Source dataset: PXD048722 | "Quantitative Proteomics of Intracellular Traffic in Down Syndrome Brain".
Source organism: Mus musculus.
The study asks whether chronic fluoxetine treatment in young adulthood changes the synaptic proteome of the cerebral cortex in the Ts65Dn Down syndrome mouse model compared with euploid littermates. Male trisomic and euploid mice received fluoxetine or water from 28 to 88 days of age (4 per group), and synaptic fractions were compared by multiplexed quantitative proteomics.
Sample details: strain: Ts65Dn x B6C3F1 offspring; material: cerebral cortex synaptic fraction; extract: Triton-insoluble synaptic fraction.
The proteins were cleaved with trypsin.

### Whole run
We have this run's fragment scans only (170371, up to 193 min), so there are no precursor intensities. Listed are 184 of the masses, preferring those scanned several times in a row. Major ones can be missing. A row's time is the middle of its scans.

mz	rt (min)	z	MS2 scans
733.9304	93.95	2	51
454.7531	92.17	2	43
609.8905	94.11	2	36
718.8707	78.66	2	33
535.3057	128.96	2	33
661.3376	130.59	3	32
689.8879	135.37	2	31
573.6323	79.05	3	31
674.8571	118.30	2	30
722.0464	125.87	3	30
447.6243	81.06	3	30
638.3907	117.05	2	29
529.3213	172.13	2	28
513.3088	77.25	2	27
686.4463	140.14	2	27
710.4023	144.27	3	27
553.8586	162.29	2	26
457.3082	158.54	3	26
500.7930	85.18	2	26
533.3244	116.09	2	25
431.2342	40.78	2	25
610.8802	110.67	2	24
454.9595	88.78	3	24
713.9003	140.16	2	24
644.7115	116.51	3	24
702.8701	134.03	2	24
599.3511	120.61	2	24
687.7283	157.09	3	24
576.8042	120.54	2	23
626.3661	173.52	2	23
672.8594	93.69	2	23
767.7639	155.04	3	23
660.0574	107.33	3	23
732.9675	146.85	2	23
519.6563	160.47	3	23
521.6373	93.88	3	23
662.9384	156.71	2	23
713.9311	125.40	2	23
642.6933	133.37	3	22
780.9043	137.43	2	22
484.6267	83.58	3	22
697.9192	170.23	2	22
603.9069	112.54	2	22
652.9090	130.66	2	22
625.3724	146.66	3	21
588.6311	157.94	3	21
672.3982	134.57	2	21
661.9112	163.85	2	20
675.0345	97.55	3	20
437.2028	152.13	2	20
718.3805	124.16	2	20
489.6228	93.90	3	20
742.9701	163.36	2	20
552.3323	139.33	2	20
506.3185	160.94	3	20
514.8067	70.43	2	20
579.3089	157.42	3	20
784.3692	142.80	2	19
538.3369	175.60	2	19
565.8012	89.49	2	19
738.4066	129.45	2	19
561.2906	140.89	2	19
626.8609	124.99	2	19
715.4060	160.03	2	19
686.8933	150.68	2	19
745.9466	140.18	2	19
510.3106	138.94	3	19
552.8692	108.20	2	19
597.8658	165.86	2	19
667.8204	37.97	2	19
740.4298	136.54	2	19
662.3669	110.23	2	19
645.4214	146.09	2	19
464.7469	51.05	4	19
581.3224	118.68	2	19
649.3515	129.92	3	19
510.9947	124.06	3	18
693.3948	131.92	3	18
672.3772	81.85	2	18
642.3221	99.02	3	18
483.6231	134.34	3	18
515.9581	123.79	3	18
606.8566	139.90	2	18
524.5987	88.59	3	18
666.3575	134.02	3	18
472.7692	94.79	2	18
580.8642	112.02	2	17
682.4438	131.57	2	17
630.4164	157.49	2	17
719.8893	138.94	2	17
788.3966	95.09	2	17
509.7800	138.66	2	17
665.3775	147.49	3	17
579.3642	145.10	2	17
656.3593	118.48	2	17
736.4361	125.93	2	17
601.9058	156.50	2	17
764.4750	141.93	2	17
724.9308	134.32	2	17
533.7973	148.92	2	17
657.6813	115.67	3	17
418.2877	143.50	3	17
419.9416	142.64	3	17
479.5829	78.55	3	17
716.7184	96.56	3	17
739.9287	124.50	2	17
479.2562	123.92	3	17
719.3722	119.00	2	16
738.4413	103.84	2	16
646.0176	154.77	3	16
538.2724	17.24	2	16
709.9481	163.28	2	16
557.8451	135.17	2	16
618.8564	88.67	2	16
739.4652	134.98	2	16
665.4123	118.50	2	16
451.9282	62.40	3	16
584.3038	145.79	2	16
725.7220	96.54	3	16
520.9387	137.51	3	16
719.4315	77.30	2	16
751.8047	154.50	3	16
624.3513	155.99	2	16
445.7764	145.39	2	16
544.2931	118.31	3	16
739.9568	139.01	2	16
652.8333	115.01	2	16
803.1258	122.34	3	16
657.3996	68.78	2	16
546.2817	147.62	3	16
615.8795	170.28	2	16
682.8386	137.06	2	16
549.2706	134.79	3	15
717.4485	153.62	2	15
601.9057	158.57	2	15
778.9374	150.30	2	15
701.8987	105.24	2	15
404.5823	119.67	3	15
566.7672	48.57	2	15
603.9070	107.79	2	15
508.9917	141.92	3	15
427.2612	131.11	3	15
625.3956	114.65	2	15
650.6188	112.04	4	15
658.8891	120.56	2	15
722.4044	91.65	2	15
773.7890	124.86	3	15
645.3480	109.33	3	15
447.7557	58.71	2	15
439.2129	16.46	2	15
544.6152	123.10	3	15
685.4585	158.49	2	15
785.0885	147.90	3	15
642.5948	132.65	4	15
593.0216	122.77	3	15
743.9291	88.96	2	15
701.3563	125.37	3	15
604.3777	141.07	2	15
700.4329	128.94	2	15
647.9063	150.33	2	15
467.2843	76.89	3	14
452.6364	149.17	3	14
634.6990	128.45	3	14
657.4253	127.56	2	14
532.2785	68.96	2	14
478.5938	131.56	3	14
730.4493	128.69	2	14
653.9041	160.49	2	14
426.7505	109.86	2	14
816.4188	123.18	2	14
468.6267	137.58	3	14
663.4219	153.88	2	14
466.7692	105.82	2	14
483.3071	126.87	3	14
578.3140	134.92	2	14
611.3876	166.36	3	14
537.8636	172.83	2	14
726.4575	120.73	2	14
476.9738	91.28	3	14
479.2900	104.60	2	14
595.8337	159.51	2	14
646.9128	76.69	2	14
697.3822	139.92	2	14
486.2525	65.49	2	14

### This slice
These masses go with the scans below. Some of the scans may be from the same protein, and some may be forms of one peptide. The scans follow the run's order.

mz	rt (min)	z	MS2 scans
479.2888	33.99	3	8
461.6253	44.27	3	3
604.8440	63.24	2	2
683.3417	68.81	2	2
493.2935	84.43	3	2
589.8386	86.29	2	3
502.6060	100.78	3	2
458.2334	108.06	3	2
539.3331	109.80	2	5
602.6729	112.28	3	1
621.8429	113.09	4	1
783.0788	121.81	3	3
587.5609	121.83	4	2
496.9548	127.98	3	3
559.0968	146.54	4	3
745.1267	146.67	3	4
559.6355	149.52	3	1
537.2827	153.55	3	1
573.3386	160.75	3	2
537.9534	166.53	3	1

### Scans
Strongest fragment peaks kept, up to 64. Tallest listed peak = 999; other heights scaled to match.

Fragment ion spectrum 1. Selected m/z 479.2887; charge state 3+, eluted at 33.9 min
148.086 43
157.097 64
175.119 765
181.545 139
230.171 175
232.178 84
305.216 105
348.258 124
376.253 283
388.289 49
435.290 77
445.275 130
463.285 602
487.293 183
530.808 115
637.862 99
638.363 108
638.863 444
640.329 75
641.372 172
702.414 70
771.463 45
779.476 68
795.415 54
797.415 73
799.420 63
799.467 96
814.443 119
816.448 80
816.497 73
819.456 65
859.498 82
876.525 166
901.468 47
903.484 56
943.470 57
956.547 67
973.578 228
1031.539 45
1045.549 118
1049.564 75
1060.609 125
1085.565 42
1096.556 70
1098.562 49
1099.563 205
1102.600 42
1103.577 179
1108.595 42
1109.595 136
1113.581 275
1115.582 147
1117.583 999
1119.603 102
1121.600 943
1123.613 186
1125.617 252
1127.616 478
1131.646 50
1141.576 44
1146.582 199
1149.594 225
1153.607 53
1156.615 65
Peaks accounted for:
175.119	y1
779.476	y4
876.525	y5
973.578	y6
487.293	y6++
1060.609	y7
530.808	y7++
376.253	b1
463.285	b2
859.498	y5-NH3
956.547	y6-NH3
445.275	b2-H2O
348.258	a1
435.290	a2
702.414	int PGK[TMTpro]D
799.467	int PPGK[TMTpro]D
305.216	tag ion
Suggested sequence: [TMTpro]-ASPPGK[TMTpro]DR
Match confidence: 99%
Protein: Spectrin beta chain (Sptbn2, Q68FG2)

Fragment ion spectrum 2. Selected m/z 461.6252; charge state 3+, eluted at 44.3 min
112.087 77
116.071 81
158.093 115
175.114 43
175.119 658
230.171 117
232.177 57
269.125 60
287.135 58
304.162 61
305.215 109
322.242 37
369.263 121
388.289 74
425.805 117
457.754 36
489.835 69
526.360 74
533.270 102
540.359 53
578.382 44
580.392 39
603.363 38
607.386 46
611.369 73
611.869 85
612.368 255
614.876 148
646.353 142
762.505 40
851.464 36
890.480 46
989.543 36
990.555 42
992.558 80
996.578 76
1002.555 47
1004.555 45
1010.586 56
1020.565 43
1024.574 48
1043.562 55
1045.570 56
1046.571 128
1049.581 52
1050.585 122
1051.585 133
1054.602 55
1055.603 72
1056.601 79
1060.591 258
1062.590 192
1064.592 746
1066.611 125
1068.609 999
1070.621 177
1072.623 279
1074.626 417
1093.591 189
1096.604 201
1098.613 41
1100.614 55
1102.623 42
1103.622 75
Peaks accounted for:
175.119	y1
304.162	y2
533.270	y5
646.353	y6
369.263	b1++
425.805	b2++
489.835	b4++
540.359	b5++
158.093	y1-NH3
287.135	y2-NH3
112.087	immonium R-NH3
305.215	tag ion
Suggested sequence: [TMTpro]-K[TMTpro]LAGTER
Match confidence: 95%
Protein: Spectrin beta chain (Sptbn2, Q68FG2)

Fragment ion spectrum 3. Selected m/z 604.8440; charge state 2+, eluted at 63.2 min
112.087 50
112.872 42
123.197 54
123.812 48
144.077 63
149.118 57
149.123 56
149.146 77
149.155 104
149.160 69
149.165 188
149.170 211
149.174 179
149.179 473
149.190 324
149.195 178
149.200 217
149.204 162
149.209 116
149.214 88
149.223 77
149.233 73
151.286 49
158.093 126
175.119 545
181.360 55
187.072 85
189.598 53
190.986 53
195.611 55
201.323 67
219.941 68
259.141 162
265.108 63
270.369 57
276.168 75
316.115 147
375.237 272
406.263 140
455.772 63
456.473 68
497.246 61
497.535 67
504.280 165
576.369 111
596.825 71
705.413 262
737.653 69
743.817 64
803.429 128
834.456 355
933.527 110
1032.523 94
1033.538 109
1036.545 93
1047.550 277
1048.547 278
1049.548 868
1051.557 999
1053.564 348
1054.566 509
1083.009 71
Peaks accounted for:
175.119	y1
276.168	y2
375.237	y3
504.280	y4
803.429	y7
406.263	b1
576.369	b3
705.413	b4
834.456	b5
933.527	b6
158.093	y1-NH3
259.141	y2-NH3
316.115	int GEE
112.087	immonium R-NH3
Suggested sequence: [TMTpro]-TLGEEVTR
Match confidence: 99%
Protein: Spectrin beta chain (Sptbn2, Q68FG2)

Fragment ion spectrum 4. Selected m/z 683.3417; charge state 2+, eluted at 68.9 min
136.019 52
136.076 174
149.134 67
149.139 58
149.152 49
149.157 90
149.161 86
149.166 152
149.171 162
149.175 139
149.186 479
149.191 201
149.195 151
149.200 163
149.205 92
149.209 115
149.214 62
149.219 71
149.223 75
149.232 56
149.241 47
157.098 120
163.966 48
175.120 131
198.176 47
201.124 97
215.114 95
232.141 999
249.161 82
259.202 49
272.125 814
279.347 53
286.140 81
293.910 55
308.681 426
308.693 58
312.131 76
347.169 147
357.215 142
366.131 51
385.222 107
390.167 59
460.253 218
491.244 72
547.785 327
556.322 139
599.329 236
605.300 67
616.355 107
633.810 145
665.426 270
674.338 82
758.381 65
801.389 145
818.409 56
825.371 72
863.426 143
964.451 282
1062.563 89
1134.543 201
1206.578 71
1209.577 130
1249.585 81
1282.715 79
Peaks accounted for:
175.120	y1
232.141	y2
347.169	y3
616.355	y5
818.409	y7
491.244	y8++
547.785	y9++
605.300	y10++
633.810	y11++
157.098	b2
272.125	b3
1134.543	b10
215.114	y2-NH3
599.329	y5-NH3
801.389	y7-NH3
964.451	y8-NH3
1249.585	y11-NH3
674.338	precursor-H2O++
286.140	int GDL
366.131	int YSD
385.222	int DLR
136.076	immonium Y
Suggested sequence: VGDLYSDLRDGR
Match confidence: 99%
Protein: Spectrin beta chain (Sptbn2, Q68FG2)

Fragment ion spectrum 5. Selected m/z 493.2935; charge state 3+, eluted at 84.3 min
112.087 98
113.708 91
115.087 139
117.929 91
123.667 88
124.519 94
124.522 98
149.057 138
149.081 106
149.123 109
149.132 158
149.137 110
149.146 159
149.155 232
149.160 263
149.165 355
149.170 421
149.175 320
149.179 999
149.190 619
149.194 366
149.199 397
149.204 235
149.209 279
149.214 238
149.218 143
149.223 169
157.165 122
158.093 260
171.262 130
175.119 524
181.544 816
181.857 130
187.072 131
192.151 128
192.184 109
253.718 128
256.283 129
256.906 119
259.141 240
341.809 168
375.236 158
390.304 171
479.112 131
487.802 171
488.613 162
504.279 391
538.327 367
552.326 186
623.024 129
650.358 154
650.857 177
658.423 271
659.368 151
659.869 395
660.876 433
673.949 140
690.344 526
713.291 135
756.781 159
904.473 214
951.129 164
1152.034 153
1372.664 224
Compared with scan 3, this peptide measures about 269.19 Da heavier. Recurring here: that scan's y1, y3 and y4.
Peaks accounted for:
175.119	y1
375.236	y3
504.279	y4
690.344	y6
904.473	y8
487.802	b6++
552.326	b7++
158.093	y1-NH3
259.141	y2-NH3
658.423	b3-NH3
390.304	a1
112.087	immonium R-NH3
Suggested sequence: [TMTpro]-LRTLGEEVTR
Match confidence: 98%
Protein: Spectrin beta chain (Sptbn2, Q68FG2)

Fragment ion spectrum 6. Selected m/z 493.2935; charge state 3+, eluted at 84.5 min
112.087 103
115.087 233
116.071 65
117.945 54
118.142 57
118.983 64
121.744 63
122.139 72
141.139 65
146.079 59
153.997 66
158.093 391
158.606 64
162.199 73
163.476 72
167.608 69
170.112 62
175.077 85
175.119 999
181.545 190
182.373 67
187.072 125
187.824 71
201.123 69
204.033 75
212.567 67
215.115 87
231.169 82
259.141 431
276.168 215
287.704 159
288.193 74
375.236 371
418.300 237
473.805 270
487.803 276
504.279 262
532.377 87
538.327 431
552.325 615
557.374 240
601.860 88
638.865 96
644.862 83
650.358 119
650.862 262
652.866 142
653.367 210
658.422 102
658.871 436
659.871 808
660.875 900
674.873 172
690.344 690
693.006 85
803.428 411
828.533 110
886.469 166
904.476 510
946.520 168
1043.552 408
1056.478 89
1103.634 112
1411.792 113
Same precursor as scan 5 and at about the same time. The peaks in common include scan 5's b6++, b7++, y1, y3, y4, y6 and y8.
Peaks accounted for:
175.119	y1
276.168	y2
375.236	y3
504.279	y4
690.344	y6
803.428	y7
904.476	y8
418.300	b1
287.704	b2++
487.803	b6++
1103.634	b7
552.325	b7++
601.860	b8++
158.093	y1-NH3
259.141	y2-NH3
886.469	y8-H2O
1043.552	y9-NH3
557.374	b2-NH3
658.422	b3-NH3
828.533	b5-NH3
187.072	int GE
201.123	int VT
112.087	immonium R-NH3
Suggested sequence: [TMTpro]-LRTLGEEVTR
Match confidence: 99%
Protein: Spectrin beta chain (Sptbn2, Q68FG2)

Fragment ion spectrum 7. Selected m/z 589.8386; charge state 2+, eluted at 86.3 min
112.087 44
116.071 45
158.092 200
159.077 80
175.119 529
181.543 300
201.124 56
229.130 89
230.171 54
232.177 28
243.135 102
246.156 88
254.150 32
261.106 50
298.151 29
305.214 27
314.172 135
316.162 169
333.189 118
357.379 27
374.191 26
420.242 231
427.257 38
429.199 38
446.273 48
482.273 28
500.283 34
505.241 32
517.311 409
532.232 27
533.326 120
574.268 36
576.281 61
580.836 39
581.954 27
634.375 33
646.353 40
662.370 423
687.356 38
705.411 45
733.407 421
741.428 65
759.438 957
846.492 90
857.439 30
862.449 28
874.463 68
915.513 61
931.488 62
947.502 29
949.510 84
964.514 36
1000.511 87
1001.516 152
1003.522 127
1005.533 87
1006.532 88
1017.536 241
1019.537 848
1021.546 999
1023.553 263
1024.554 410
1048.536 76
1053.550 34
Peaks accounted for:
175.119	y1
246.156	y2
333.189	y3
446.273	y4
517.311	y5
646.353	y6
759.438	y7
420.242	b1
533.326	b2
662.370	b3
733.407	b4
846.492	b5
158.092	y1-NH3
229.130	y2-NH3
316.162	y3-NH3
500.283	y5-NH3
741.428	y7-H2O
915.513	b6-H2O
634.375	a3
705.411	a4
580.836	precursor-H2O++
159.077	int SA
201.124	int IS
243.135	int LE
314.172	int LEA
427.257	int LEAI
112.087	immonium R-NH3
305.214	tag ion
Suggested sequence: [TMTpro]-DLEAISAR
Match confidence: 99%
Protein: Spectrin beta chain (Sptbn2, Q68FG2)

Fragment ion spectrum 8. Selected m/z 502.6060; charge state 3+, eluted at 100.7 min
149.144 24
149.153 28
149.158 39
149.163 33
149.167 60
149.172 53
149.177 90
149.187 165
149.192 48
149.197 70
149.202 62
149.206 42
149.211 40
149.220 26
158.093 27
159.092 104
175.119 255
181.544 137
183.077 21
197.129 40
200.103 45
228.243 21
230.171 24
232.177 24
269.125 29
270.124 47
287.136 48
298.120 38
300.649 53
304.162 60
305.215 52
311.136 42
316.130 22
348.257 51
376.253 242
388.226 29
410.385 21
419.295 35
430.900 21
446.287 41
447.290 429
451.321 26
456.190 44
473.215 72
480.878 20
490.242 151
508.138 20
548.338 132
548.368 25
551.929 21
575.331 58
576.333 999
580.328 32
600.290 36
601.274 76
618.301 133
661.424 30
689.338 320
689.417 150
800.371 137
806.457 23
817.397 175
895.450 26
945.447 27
Peaks accounted for:
175.119	y1
304.162	y2
490.242	y3
618.301	y4
689.338	y5
817.397	y6
376.253	b1
447.290	b2
576.333	b3
689.417	b4
158.093	y1-NH3
287.136	y2-NH3
473.215	y3-NH3
600.290	y4-H2O
601.274	y4-NH3
300.649	y4-H2O++
800.371	y6-NH3
348.257	a1
419.295	a2
548.338	a3
661.424	a4
200.103	int QA
298.120	int WE-H2O
316.130	int WE
159.092	immonium W
305.215	tag ion
Suggested sequence: [TMTpro]-AAELQAQWER
Match confidence: 99%
Protein: Spectrin beta chain (Sptbn2, Q68FG2)

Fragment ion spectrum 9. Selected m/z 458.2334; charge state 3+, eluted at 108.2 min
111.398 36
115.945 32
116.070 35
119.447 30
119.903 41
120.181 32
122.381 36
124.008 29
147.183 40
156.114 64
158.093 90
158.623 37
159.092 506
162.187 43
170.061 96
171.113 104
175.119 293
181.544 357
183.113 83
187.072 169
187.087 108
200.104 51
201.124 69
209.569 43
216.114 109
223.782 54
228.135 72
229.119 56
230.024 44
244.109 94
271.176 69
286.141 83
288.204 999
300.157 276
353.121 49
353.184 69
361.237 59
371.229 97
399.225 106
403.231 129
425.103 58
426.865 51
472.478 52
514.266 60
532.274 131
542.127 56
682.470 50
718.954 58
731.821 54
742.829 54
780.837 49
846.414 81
Peaks accounted for:
175.119	y1
288.204	y2
403.231	y3
532.274	y4
846.414	y7
171.113	b2
300.157	b3
399.225	b4
158.093	y1-NH3
271.176	y2-NH3
514.266	y4-H2O
371.229	a4
187.072	int GE
200.104	int QA
201.124	int EV-CO
216.114	int GW-CO
228.135	int VQ
229.119	int EV
244.109	int GW
286.141	int GEV
159.092	immonium W
Suggested sequence: LGEVQAGWEDLR
Match confidence: 99%
Protein: Spectrin beta chain (Sptbn2, Q68FG2)

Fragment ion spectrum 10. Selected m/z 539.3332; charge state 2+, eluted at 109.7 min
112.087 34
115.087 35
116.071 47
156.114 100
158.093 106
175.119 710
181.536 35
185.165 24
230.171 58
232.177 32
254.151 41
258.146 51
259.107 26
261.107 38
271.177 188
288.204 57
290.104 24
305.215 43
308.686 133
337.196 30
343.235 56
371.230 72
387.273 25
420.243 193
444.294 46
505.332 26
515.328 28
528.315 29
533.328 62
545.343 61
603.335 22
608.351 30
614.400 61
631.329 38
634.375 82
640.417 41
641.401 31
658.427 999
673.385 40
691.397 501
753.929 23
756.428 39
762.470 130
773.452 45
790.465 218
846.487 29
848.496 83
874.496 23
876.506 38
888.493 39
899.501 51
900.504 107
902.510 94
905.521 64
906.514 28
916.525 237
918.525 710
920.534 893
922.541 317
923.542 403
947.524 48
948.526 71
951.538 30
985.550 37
Peaks accounted for:
175.119	y1
288.204	y2
387.273	y3
444.294	y4
545.343	y5
658.427	y6
420.243	b1
533.328	b2
634.375	b3
691.397	b4
790.465	b5
158.093	y1-NH3
271.177	y2-NH3
528.315	y5-NH3
640.417	y6-H2O
641.401	y6-NH3
673.385	b4-H2O
505.332	a2
762.470	a5
258.146	int TGV
371.230	int LTGV
112.087	immonium R-NH3
305.215	tag ion
Suggested sequence: [TMTpro]-DLTGVLR
Match confidence: 99%
Protein: Spectrin beta chain (Sptbn2, Q68FG2)

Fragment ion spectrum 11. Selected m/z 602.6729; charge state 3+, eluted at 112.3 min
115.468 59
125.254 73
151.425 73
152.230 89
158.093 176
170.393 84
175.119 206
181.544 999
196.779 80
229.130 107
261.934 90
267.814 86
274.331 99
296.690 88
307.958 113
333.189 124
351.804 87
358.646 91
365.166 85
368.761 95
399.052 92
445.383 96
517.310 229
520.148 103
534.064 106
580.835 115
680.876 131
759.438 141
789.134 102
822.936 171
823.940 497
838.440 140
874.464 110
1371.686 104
Relative to scan 7, the neutral mass is about 627.33 Da heavier. Recurring here: that scan's y1, y3, y5 and y7.
Peaks accounted for:
175.119	y1
333.189	y3
517.310	y5
759.438	y7
874.464	y8
580.835	b8++
680.876	b10++
158.093	y1-NH3
229.130	y2-NH3
1371.686	y13-NH3
Suggested sequence: [TMTpro]-LAGTERDLEAISAR
Match confidence: 99%
Protein: Spectrin beta chain (Sptbn2, Q68FG2)

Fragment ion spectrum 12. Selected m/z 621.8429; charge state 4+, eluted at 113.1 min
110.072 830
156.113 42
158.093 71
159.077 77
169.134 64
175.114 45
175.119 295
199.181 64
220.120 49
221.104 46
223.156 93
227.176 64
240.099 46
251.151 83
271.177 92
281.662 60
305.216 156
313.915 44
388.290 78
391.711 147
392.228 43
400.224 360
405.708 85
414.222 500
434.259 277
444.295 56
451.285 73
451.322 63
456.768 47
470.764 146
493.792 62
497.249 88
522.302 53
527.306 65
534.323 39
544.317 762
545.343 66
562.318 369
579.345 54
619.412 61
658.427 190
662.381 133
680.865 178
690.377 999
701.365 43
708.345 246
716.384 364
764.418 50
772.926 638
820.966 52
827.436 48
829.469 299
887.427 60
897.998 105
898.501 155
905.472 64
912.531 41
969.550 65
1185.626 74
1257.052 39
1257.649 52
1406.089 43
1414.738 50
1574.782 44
Relative to scan 10, the neutral mass is about 1406.69 Da heavier. Shared peaks include scan 10's y1, y4, y5 and y6.
Peaks accounted for:
175.119	y1
444.295	y4
545.343	y5
658.427	y6
493.792	y9++
544.317	y10++
680.865	y13++
716.384	y14++
772.926	y15++
829.469	y16++
897.998	y17++
434.259	b1
562.318	b2
690.377	b3
827.436	b4
414.222	b4++
470.764	b5++
527.306	b6++
158.093	y1-NH3
271.177	y2-NH3
912.531	y8-NH3
456.768	y8-NH3++
969.550	y9-NH3
1185.626	y11-NH3
1414.738	y14-NH3
764.418	y15-NH3++
405.708	b4-NH3++
534.323	a2
662.381	a3
159.077	int AS
199.181	int LL-CO
223.156	int HL-CO
227.176	int LL
251.151	int HL
110.072	immonium H
305.216	tag ion
898.501	y17++ 13C
Suggested sequence: [TMTpro]-EQQHLLASADTGRDLTGVLR
Match confidence: 99%
Protein: Spectrin beta chain (Sptbn2, Q68FG2)

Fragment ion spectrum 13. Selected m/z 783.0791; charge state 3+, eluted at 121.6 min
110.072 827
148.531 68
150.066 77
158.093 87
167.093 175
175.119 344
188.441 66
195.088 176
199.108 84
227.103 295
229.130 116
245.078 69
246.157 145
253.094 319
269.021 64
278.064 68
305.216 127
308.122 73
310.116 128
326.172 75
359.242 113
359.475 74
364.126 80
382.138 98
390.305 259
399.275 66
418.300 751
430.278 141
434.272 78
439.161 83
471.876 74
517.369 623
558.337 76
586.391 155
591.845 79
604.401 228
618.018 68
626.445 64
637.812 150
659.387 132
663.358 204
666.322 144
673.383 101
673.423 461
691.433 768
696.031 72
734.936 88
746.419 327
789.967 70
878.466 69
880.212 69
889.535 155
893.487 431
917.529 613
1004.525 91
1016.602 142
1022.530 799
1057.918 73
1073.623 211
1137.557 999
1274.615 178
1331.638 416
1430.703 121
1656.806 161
Peaks accounted for:
175.119	y1
246.157	y2
359.242	y3
430.278	y4
558.337	y5
659.387	y6
746.419	y7
893.487	y8
1022.530	y9
1137.557	y10
1274.615	y11
637.812	y11++
1331.638	y12
666.322	y12++
1430.703	y13
1656.806	y15
418.300	b1
517.369	b2
604.401	b3
691.433	b4
917.529	b6
1016.602	b7
1073.623	b8
663.358	b10++
158.093	y1-NH3
229.130	y2-NH3
1004.525	y9-H2O
586.391	b3-H2O
673.423	b4-H2O
390.305	a1
889.535	a6
167.093	int GH-CO
195.088	int GH
199.108	int PE-CO
227.103	int PE
245.078	int DE
253.094	int HD
310.116	int GHD
326.172	int PEV
364.126	int HDE-H2O
382.138	int HDE
439.161	int GHDE
110.072	immonium H
305.216	tag ion
Suggested sequence: [TMTpro]-LVSSPEVGHDEFSTQALAR
Match confidence: 99%
Protein: Spectrin beta chain (Sptbn2, Q68FG2)

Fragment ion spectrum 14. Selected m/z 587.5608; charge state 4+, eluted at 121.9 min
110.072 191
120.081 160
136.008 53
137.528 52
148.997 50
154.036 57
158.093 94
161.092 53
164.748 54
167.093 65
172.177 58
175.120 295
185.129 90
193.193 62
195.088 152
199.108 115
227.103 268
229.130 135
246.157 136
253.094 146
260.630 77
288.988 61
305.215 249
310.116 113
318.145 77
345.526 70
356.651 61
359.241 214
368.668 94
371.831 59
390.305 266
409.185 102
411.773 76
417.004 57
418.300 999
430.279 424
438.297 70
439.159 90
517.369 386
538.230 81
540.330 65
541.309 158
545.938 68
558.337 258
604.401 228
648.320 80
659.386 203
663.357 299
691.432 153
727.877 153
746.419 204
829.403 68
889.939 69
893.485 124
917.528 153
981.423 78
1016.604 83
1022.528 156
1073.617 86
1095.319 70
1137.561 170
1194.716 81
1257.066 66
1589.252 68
The same neutral mass as scan 13, at another charge and at about the same time. The peaks in common include scan 13's y3, y4, y5, y6, y7, y8, y9 and y10.
Peaks accounted for:
175.120	y1
246.157	y2
359.241	y3
430.279	y4
558.337	y5
659.386	y6
746.419	y7
893.485	y8
1022.528	y9
1137.561	y10
418.300	b1
517.369	b2
604.401	b3
691.432	b4
917.528	b6
1016.604	b7
1073.617	b8
663.357	b10++
727.877	b11++
158.093	y1-NH3
229.130	y2-NH3
541.309	y5-NH3
390.305	a1
167.093	int GH-CO
185.129	int AL
195.088	int GH
199.108	int PE-CO
227.103	int PE
253.094	int HD
310.116	int GHD
409.185	int VGHD
439.159	int GHDE
110.072	immonium H
120.081	immonium F
305.215	tag ion
Suggested sequence: [TMTpro]-LVSSPEVGHDEFSTQALAR
Match confidence: 99%
Protein: Spectrin beta chain (Sptbn2, Q68FG2)

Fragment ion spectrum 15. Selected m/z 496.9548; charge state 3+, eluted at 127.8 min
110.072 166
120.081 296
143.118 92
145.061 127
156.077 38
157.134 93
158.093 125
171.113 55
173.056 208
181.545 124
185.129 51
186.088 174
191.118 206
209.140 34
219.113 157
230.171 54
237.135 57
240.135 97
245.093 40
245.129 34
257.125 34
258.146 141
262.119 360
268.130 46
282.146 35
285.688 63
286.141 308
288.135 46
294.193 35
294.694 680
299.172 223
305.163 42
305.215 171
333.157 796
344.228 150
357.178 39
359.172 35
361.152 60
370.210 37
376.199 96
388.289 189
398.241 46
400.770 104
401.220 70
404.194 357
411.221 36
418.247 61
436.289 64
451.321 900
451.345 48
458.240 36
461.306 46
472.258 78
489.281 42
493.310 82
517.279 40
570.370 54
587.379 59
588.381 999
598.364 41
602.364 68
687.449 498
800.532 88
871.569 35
Peaks accounted for:
451.321	y1
588.381	y2
294.694	y2++
687.449	y3
344.228	y3++
800.532	y4
400.770	y4++
871.569	y5
436.289	y5++
493.310	y6++
602.364	y8++
173.056	b2
286.141	b3
357.178	b4
570.370	y2-H2O
268.130	b3-H2O
145.061	a2
258.146	a3
143.118	int GL-CO
157.134	int LA-CO
158.093	int NA-CO
171.113	int GL
185.129	int LA
186.088	int NA
191.118	int AF-CO
209.140	int VH-CO
219.113	int AF
237.135	int VH
262.119	int FN
299.172	int NAI
333.157	int AFN
398.241	int NAIV
404.194	int AFNA
110.072	immonium H
120.081	immonium F
305.215	tag ion
Suggested sequence: DGLAFNAIVHK[TMTpro]
Match confidence: 99%
Protein: Spectrin beta chain (Sptbn2, Q68FG2)

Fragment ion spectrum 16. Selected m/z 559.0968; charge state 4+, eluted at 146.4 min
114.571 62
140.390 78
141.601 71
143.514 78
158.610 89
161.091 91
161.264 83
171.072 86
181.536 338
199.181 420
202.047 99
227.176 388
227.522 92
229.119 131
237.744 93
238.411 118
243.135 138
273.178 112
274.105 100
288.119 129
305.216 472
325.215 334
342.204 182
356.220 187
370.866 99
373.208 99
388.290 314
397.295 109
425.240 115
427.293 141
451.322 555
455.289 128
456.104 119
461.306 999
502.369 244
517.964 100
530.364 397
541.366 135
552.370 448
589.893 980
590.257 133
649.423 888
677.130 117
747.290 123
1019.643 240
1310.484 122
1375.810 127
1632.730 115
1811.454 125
Peaks accounted for:
451.322	y1
552.370	y2
649.423	y3
325.215	y3++
541.366	y4++
589.893	y5++
227.176	b2
356.220	b3
455.289	b4
199.181	a2
427.293	a4
229.119	int EV
243.135	int LE
274.105	int SGE
288.119	int GET
342.204	int LEV
502.369	int PK[TMTpro]-CO
530.364	int PK[TMTpro]
305.216	tag ion
Suggested sequence: LLEVLSGETLPK[TMTpro]PTK[TMTpro]
Match confidence: 99%
Protein: Spectrin beta chain (Sptbn2, Q68FG2)

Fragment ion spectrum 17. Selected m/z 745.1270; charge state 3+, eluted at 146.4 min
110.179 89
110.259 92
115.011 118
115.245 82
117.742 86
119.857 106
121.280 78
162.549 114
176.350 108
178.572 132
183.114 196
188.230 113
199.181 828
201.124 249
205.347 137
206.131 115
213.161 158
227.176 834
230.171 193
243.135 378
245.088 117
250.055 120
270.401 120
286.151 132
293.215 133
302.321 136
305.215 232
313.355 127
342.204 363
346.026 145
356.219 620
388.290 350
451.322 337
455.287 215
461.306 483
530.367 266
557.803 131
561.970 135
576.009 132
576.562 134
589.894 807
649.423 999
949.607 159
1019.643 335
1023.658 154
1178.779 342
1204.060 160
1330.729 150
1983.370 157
Same neutral mass as scan 16, at another charge and at about the same time. Shared peaks include that scan's b2, b3, b4, y1, y3 and y5++.
Peaks accounted for:
451.322	y1
649.423	y3
1178.779	y5
589.894	y5++
227.176	b2
356.219	b3
455.287	b4
199.181	a2
183.114	int LS-H2O
201.124	int LS
213.161	int VL
243.135	int LE
342.204	int LEV
530.367	int PK[TMTpro]
305.215	tag ion
Suggested sequence: LLEVLSGETLPK[TMTpro]PTK[TMTpro]
Match confidence: 90%
Protein: Spectrin beta chain (Sptbn2, Q68FG2)

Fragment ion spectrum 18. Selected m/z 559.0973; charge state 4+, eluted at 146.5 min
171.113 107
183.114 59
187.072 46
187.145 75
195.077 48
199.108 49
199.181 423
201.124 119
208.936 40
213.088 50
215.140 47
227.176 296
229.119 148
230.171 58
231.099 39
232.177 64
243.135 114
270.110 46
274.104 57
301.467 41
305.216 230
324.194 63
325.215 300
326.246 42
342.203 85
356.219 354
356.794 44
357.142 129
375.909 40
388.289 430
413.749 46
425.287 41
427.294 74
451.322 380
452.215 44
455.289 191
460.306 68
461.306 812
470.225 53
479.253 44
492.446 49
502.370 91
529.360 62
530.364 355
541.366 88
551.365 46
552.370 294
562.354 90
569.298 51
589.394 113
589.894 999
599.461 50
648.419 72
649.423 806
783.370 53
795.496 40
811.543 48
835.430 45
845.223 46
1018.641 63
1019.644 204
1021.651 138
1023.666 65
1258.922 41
The same neutral mass as scan 17, at another charge and at about the same time. Recurring here: that scan's b2, b3, b4, y1, y3 and y5++.
Peaks accounted for:
451.322	y1
552.370	y2
649.423	y3
325.215	y3++
541.366	y4++
589.894	y5++
227.176	b2
356.219	b3
455.289	b4
199.181	a2
427.294	a4
171.113	int PT-CO
183.114	int LS-H2O
187.072	int GE
187.145	int TL-CO
199.108	int PT
201.124	int LS
213.088	int ET-H2O
215.140	int TL
229.119	int EV
231.099	int ET
243.135	int LE
274.104	int SGE
324.194	int LEV-H2O
342.203	int LEV
502.370	int PK[TMTpro]-CO
530.364	int PK[TMTpro]
305.216	tag ion
Suggested sequence: LLEVLSGETLPK[TMTpro]PTK[TMTpro]
Match confidence: 99%
Protein: Spectrin beta chain (Sptbn2, Q68FG2)

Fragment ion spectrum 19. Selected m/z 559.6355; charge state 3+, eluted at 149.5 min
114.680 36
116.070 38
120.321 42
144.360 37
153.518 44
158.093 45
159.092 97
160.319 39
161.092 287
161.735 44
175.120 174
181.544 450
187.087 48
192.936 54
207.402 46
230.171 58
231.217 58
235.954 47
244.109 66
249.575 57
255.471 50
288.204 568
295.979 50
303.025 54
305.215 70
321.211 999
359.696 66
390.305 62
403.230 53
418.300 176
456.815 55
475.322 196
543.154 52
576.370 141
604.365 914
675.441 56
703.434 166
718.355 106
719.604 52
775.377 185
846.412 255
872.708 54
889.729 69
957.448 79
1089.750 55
Compared with scan 9, the neutral mass is about 304.21 Da heavier. Recurring here: scan 9's y1, y2, y3 and y7. Moved by the same mass: scan 9's b2 to 475.322, b3 to 604.365, b4 to 703.434.
Peaks accounted for:
175.120	y1
288.204	y2
403.230	y3
718.355	y5
775.377	y6
846.412	y7
418.300	b1
475.322	b2
604.365	b3
703.434	b4
158.093	y1-NH3
957.448	y8-NH3
390.305	a1
576.370	a3
675.441	a4
244.109	int GW
159.092	immonium W
305.215	tag ion
Suggested sequence: [TMTpro]-LGEVQAGWEDLR
Match confidence: 99%
Protein: Spectrin beta chain (Sptbn2, Q68FG2)

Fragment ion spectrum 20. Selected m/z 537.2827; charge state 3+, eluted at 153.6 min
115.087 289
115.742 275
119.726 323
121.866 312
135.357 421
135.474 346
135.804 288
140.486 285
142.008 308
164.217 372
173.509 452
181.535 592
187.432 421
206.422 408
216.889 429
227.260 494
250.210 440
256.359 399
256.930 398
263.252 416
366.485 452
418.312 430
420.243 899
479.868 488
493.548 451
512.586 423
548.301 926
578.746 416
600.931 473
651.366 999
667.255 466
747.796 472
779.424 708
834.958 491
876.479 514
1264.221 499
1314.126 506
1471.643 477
Peaks accounted for:
651.366	y5
779.424	y6
876.479	y7
420.243	b1
548.301	b2
Suggested sequence: [TMTpro]-DQADPQCLFLR
Match confidence: 99%
Protein: Spectrin beta chain (Sptbn2, Q68FG2)

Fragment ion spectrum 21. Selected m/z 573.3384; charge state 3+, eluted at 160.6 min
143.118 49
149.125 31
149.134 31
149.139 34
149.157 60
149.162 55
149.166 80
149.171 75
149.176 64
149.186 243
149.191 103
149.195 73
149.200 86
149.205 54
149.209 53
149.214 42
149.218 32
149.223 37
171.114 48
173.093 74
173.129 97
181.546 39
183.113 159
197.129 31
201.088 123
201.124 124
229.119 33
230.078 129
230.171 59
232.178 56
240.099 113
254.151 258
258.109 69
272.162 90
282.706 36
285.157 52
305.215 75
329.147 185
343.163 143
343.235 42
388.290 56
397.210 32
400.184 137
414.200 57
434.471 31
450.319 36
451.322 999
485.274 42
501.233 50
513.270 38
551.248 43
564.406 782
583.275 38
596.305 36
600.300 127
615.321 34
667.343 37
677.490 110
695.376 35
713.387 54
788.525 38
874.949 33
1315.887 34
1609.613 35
Peaks accounted for:
451.322	y1
564.406	y2
282.706	y2++
677.490	y3
201.124	b2
272.162	b3
485.274	b5
600.300	b6
713.387	b7
788.525	y4-NH3
183.113	b2-H2O
254.151	b3-H2O
583.275	b6-NH3
695.376	b7-H2O
173.129	a2
143.118	int AV-CO
171.114	int AV
173.093	int TA
201.088	int AE
229.119	int DI
230.078	int ND
240.099	int EQ-H2O
258.109	int EQ
285.157	int AVN
329.147	int VND
343.163	int NDI
400.184	int AVND
414.200	int NDIA
305.215	tag ion
Suggested sequence: VTAVNDIAEQLLK[TMTpro]
Match confidence: 99%
Protein: Spectrin beta chain (Sptbn2, Q68FG2)

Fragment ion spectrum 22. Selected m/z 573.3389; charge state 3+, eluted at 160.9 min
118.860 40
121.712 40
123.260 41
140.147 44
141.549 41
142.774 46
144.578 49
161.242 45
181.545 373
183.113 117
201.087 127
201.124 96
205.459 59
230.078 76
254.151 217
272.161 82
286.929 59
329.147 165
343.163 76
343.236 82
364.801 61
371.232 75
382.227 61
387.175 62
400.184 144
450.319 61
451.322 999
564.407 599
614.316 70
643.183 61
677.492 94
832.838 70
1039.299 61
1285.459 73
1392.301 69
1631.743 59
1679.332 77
The same precursor as scan 21 and at about the same time. Recurring here: that scan's b2, b3, y1, y2 and y3.
Peaks accounted for:
451.322	y1
564.407	y2
677.492	y3
201.124	b2
272.161	b3
371.232	b4
183.113	b2-H2O
254.151	b3-H2O
343.236	a4
201.087	int AE
230.078	int ND
329.147	int VND
343.163	int NDI
400.184	int AVND
Suggested sequence: VTAVNDIAEQLLK[TMTpro]
Match confidence: 99%
Protein: Spectrin beta chain (Sptbn2, Q68FG2)

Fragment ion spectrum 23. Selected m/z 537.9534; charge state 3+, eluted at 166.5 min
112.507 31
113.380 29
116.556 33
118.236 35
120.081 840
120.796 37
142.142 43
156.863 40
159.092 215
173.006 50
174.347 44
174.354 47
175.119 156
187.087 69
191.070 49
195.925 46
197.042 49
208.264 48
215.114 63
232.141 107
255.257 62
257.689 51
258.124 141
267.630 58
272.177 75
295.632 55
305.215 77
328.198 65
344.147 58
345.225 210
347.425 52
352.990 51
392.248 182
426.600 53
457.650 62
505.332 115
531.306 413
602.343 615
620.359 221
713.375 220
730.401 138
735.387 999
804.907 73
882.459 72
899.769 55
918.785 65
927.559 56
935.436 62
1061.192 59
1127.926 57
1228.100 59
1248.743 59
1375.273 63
Peaks accounted for:
175.119	y1
232.141	y2
345.225	y3
531.306	y4
602.343	y5
730.401	y6
392.248	b1
505.332	b2
620.359	b3
735.387	b4
882.459	b5
215.114	y2-NH3
328.198	y3-NH3
713.375	y6-NH3
258.124	int AW
344.147	int LDD
120.081	immonium F
159.092	immonium W
305.215	tag ion
Suggested sequence: [TMTpro]-SLDDFQAWLGR
Match confidence: 99%
Protein: Spectrin beta chain (Sptbn2, Q68FG2)

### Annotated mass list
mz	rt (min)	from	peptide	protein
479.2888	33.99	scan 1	[TMTpro]-ASPPGK[TMTpro]DR	Sptbn2
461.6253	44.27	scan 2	[TMTpro]-K[TMTpro]LAGTER	Sptbn2
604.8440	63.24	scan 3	[TMTpro]-TLGEEVTR	Sptbn2
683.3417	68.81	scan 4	VGDLYSDLRDGR	Sptbn2
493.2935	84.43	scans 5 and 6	[TMTpro]-LRTLGEEVTR	Sptbn2
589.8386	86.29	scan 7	[TMTpro]-DLEAISAR	Sptbn2
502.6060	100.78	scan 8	[TMTpro]-AAELQAQWER	Sptbn2
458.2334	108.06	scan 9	LGEVQAGWEDLR	Sptbn2
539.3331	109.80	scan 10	[TMTpro]-DLTGVLR	Sptbn2
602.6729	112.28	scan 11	[TMTpro]-LAGTERDLEAISAR	Sptbn2
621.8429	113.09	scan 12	[TMTpro]-EQQHLLASADTGRDLTGVLR	Sptbn2
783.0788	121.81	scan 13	[TMTpro]-LVSSPEVGHDEFSTQALAR	Sptbn2
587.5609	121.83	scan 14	[TMTpro]-LVSSPEVGHDEFSTQALAR	Sptbn2
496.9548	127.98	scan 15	DGLAFNAIVHK[TMTpro]	Sptbn2
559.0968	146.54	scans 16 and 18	LLEVLSGETLPK[TMTpro]PTK[TMTpro]	Sptbn2
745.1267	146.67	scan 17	LLEVLSGETLPK[TMTpro]PTK[TMTpro]	Sptbn2
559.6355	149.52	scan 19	[TMTpro]-LGEVQAGWEDLR	Sptbn2
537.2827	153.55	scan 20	[TMTpro]-DQADPQCLFLR	Sptbn2
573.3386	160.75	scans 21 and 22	VTAVNDIAEQLLK[TMTpro]	Sptbn2
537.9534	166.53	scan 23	[TMTpro]-SLDDFQAWLGR	Sptbn2

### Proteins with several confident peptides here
- Scans 1, 2, 3, 4, 5, 6, 7, 8, 9, 10, 11, 12, 13, 14, 15, 16, 17, 18, 19, 20, 21, 22 and 23: 17 peptides of Spectrin beta chain (Sptbn2, Q68FG2). These scans cover residues 78-89, 94-108, 207-217, 659-678, 722-731, 769-787, 908-928, 1000-1014, 1040-1051, 1073-1083 and 1124-1144 of its 2388 residues.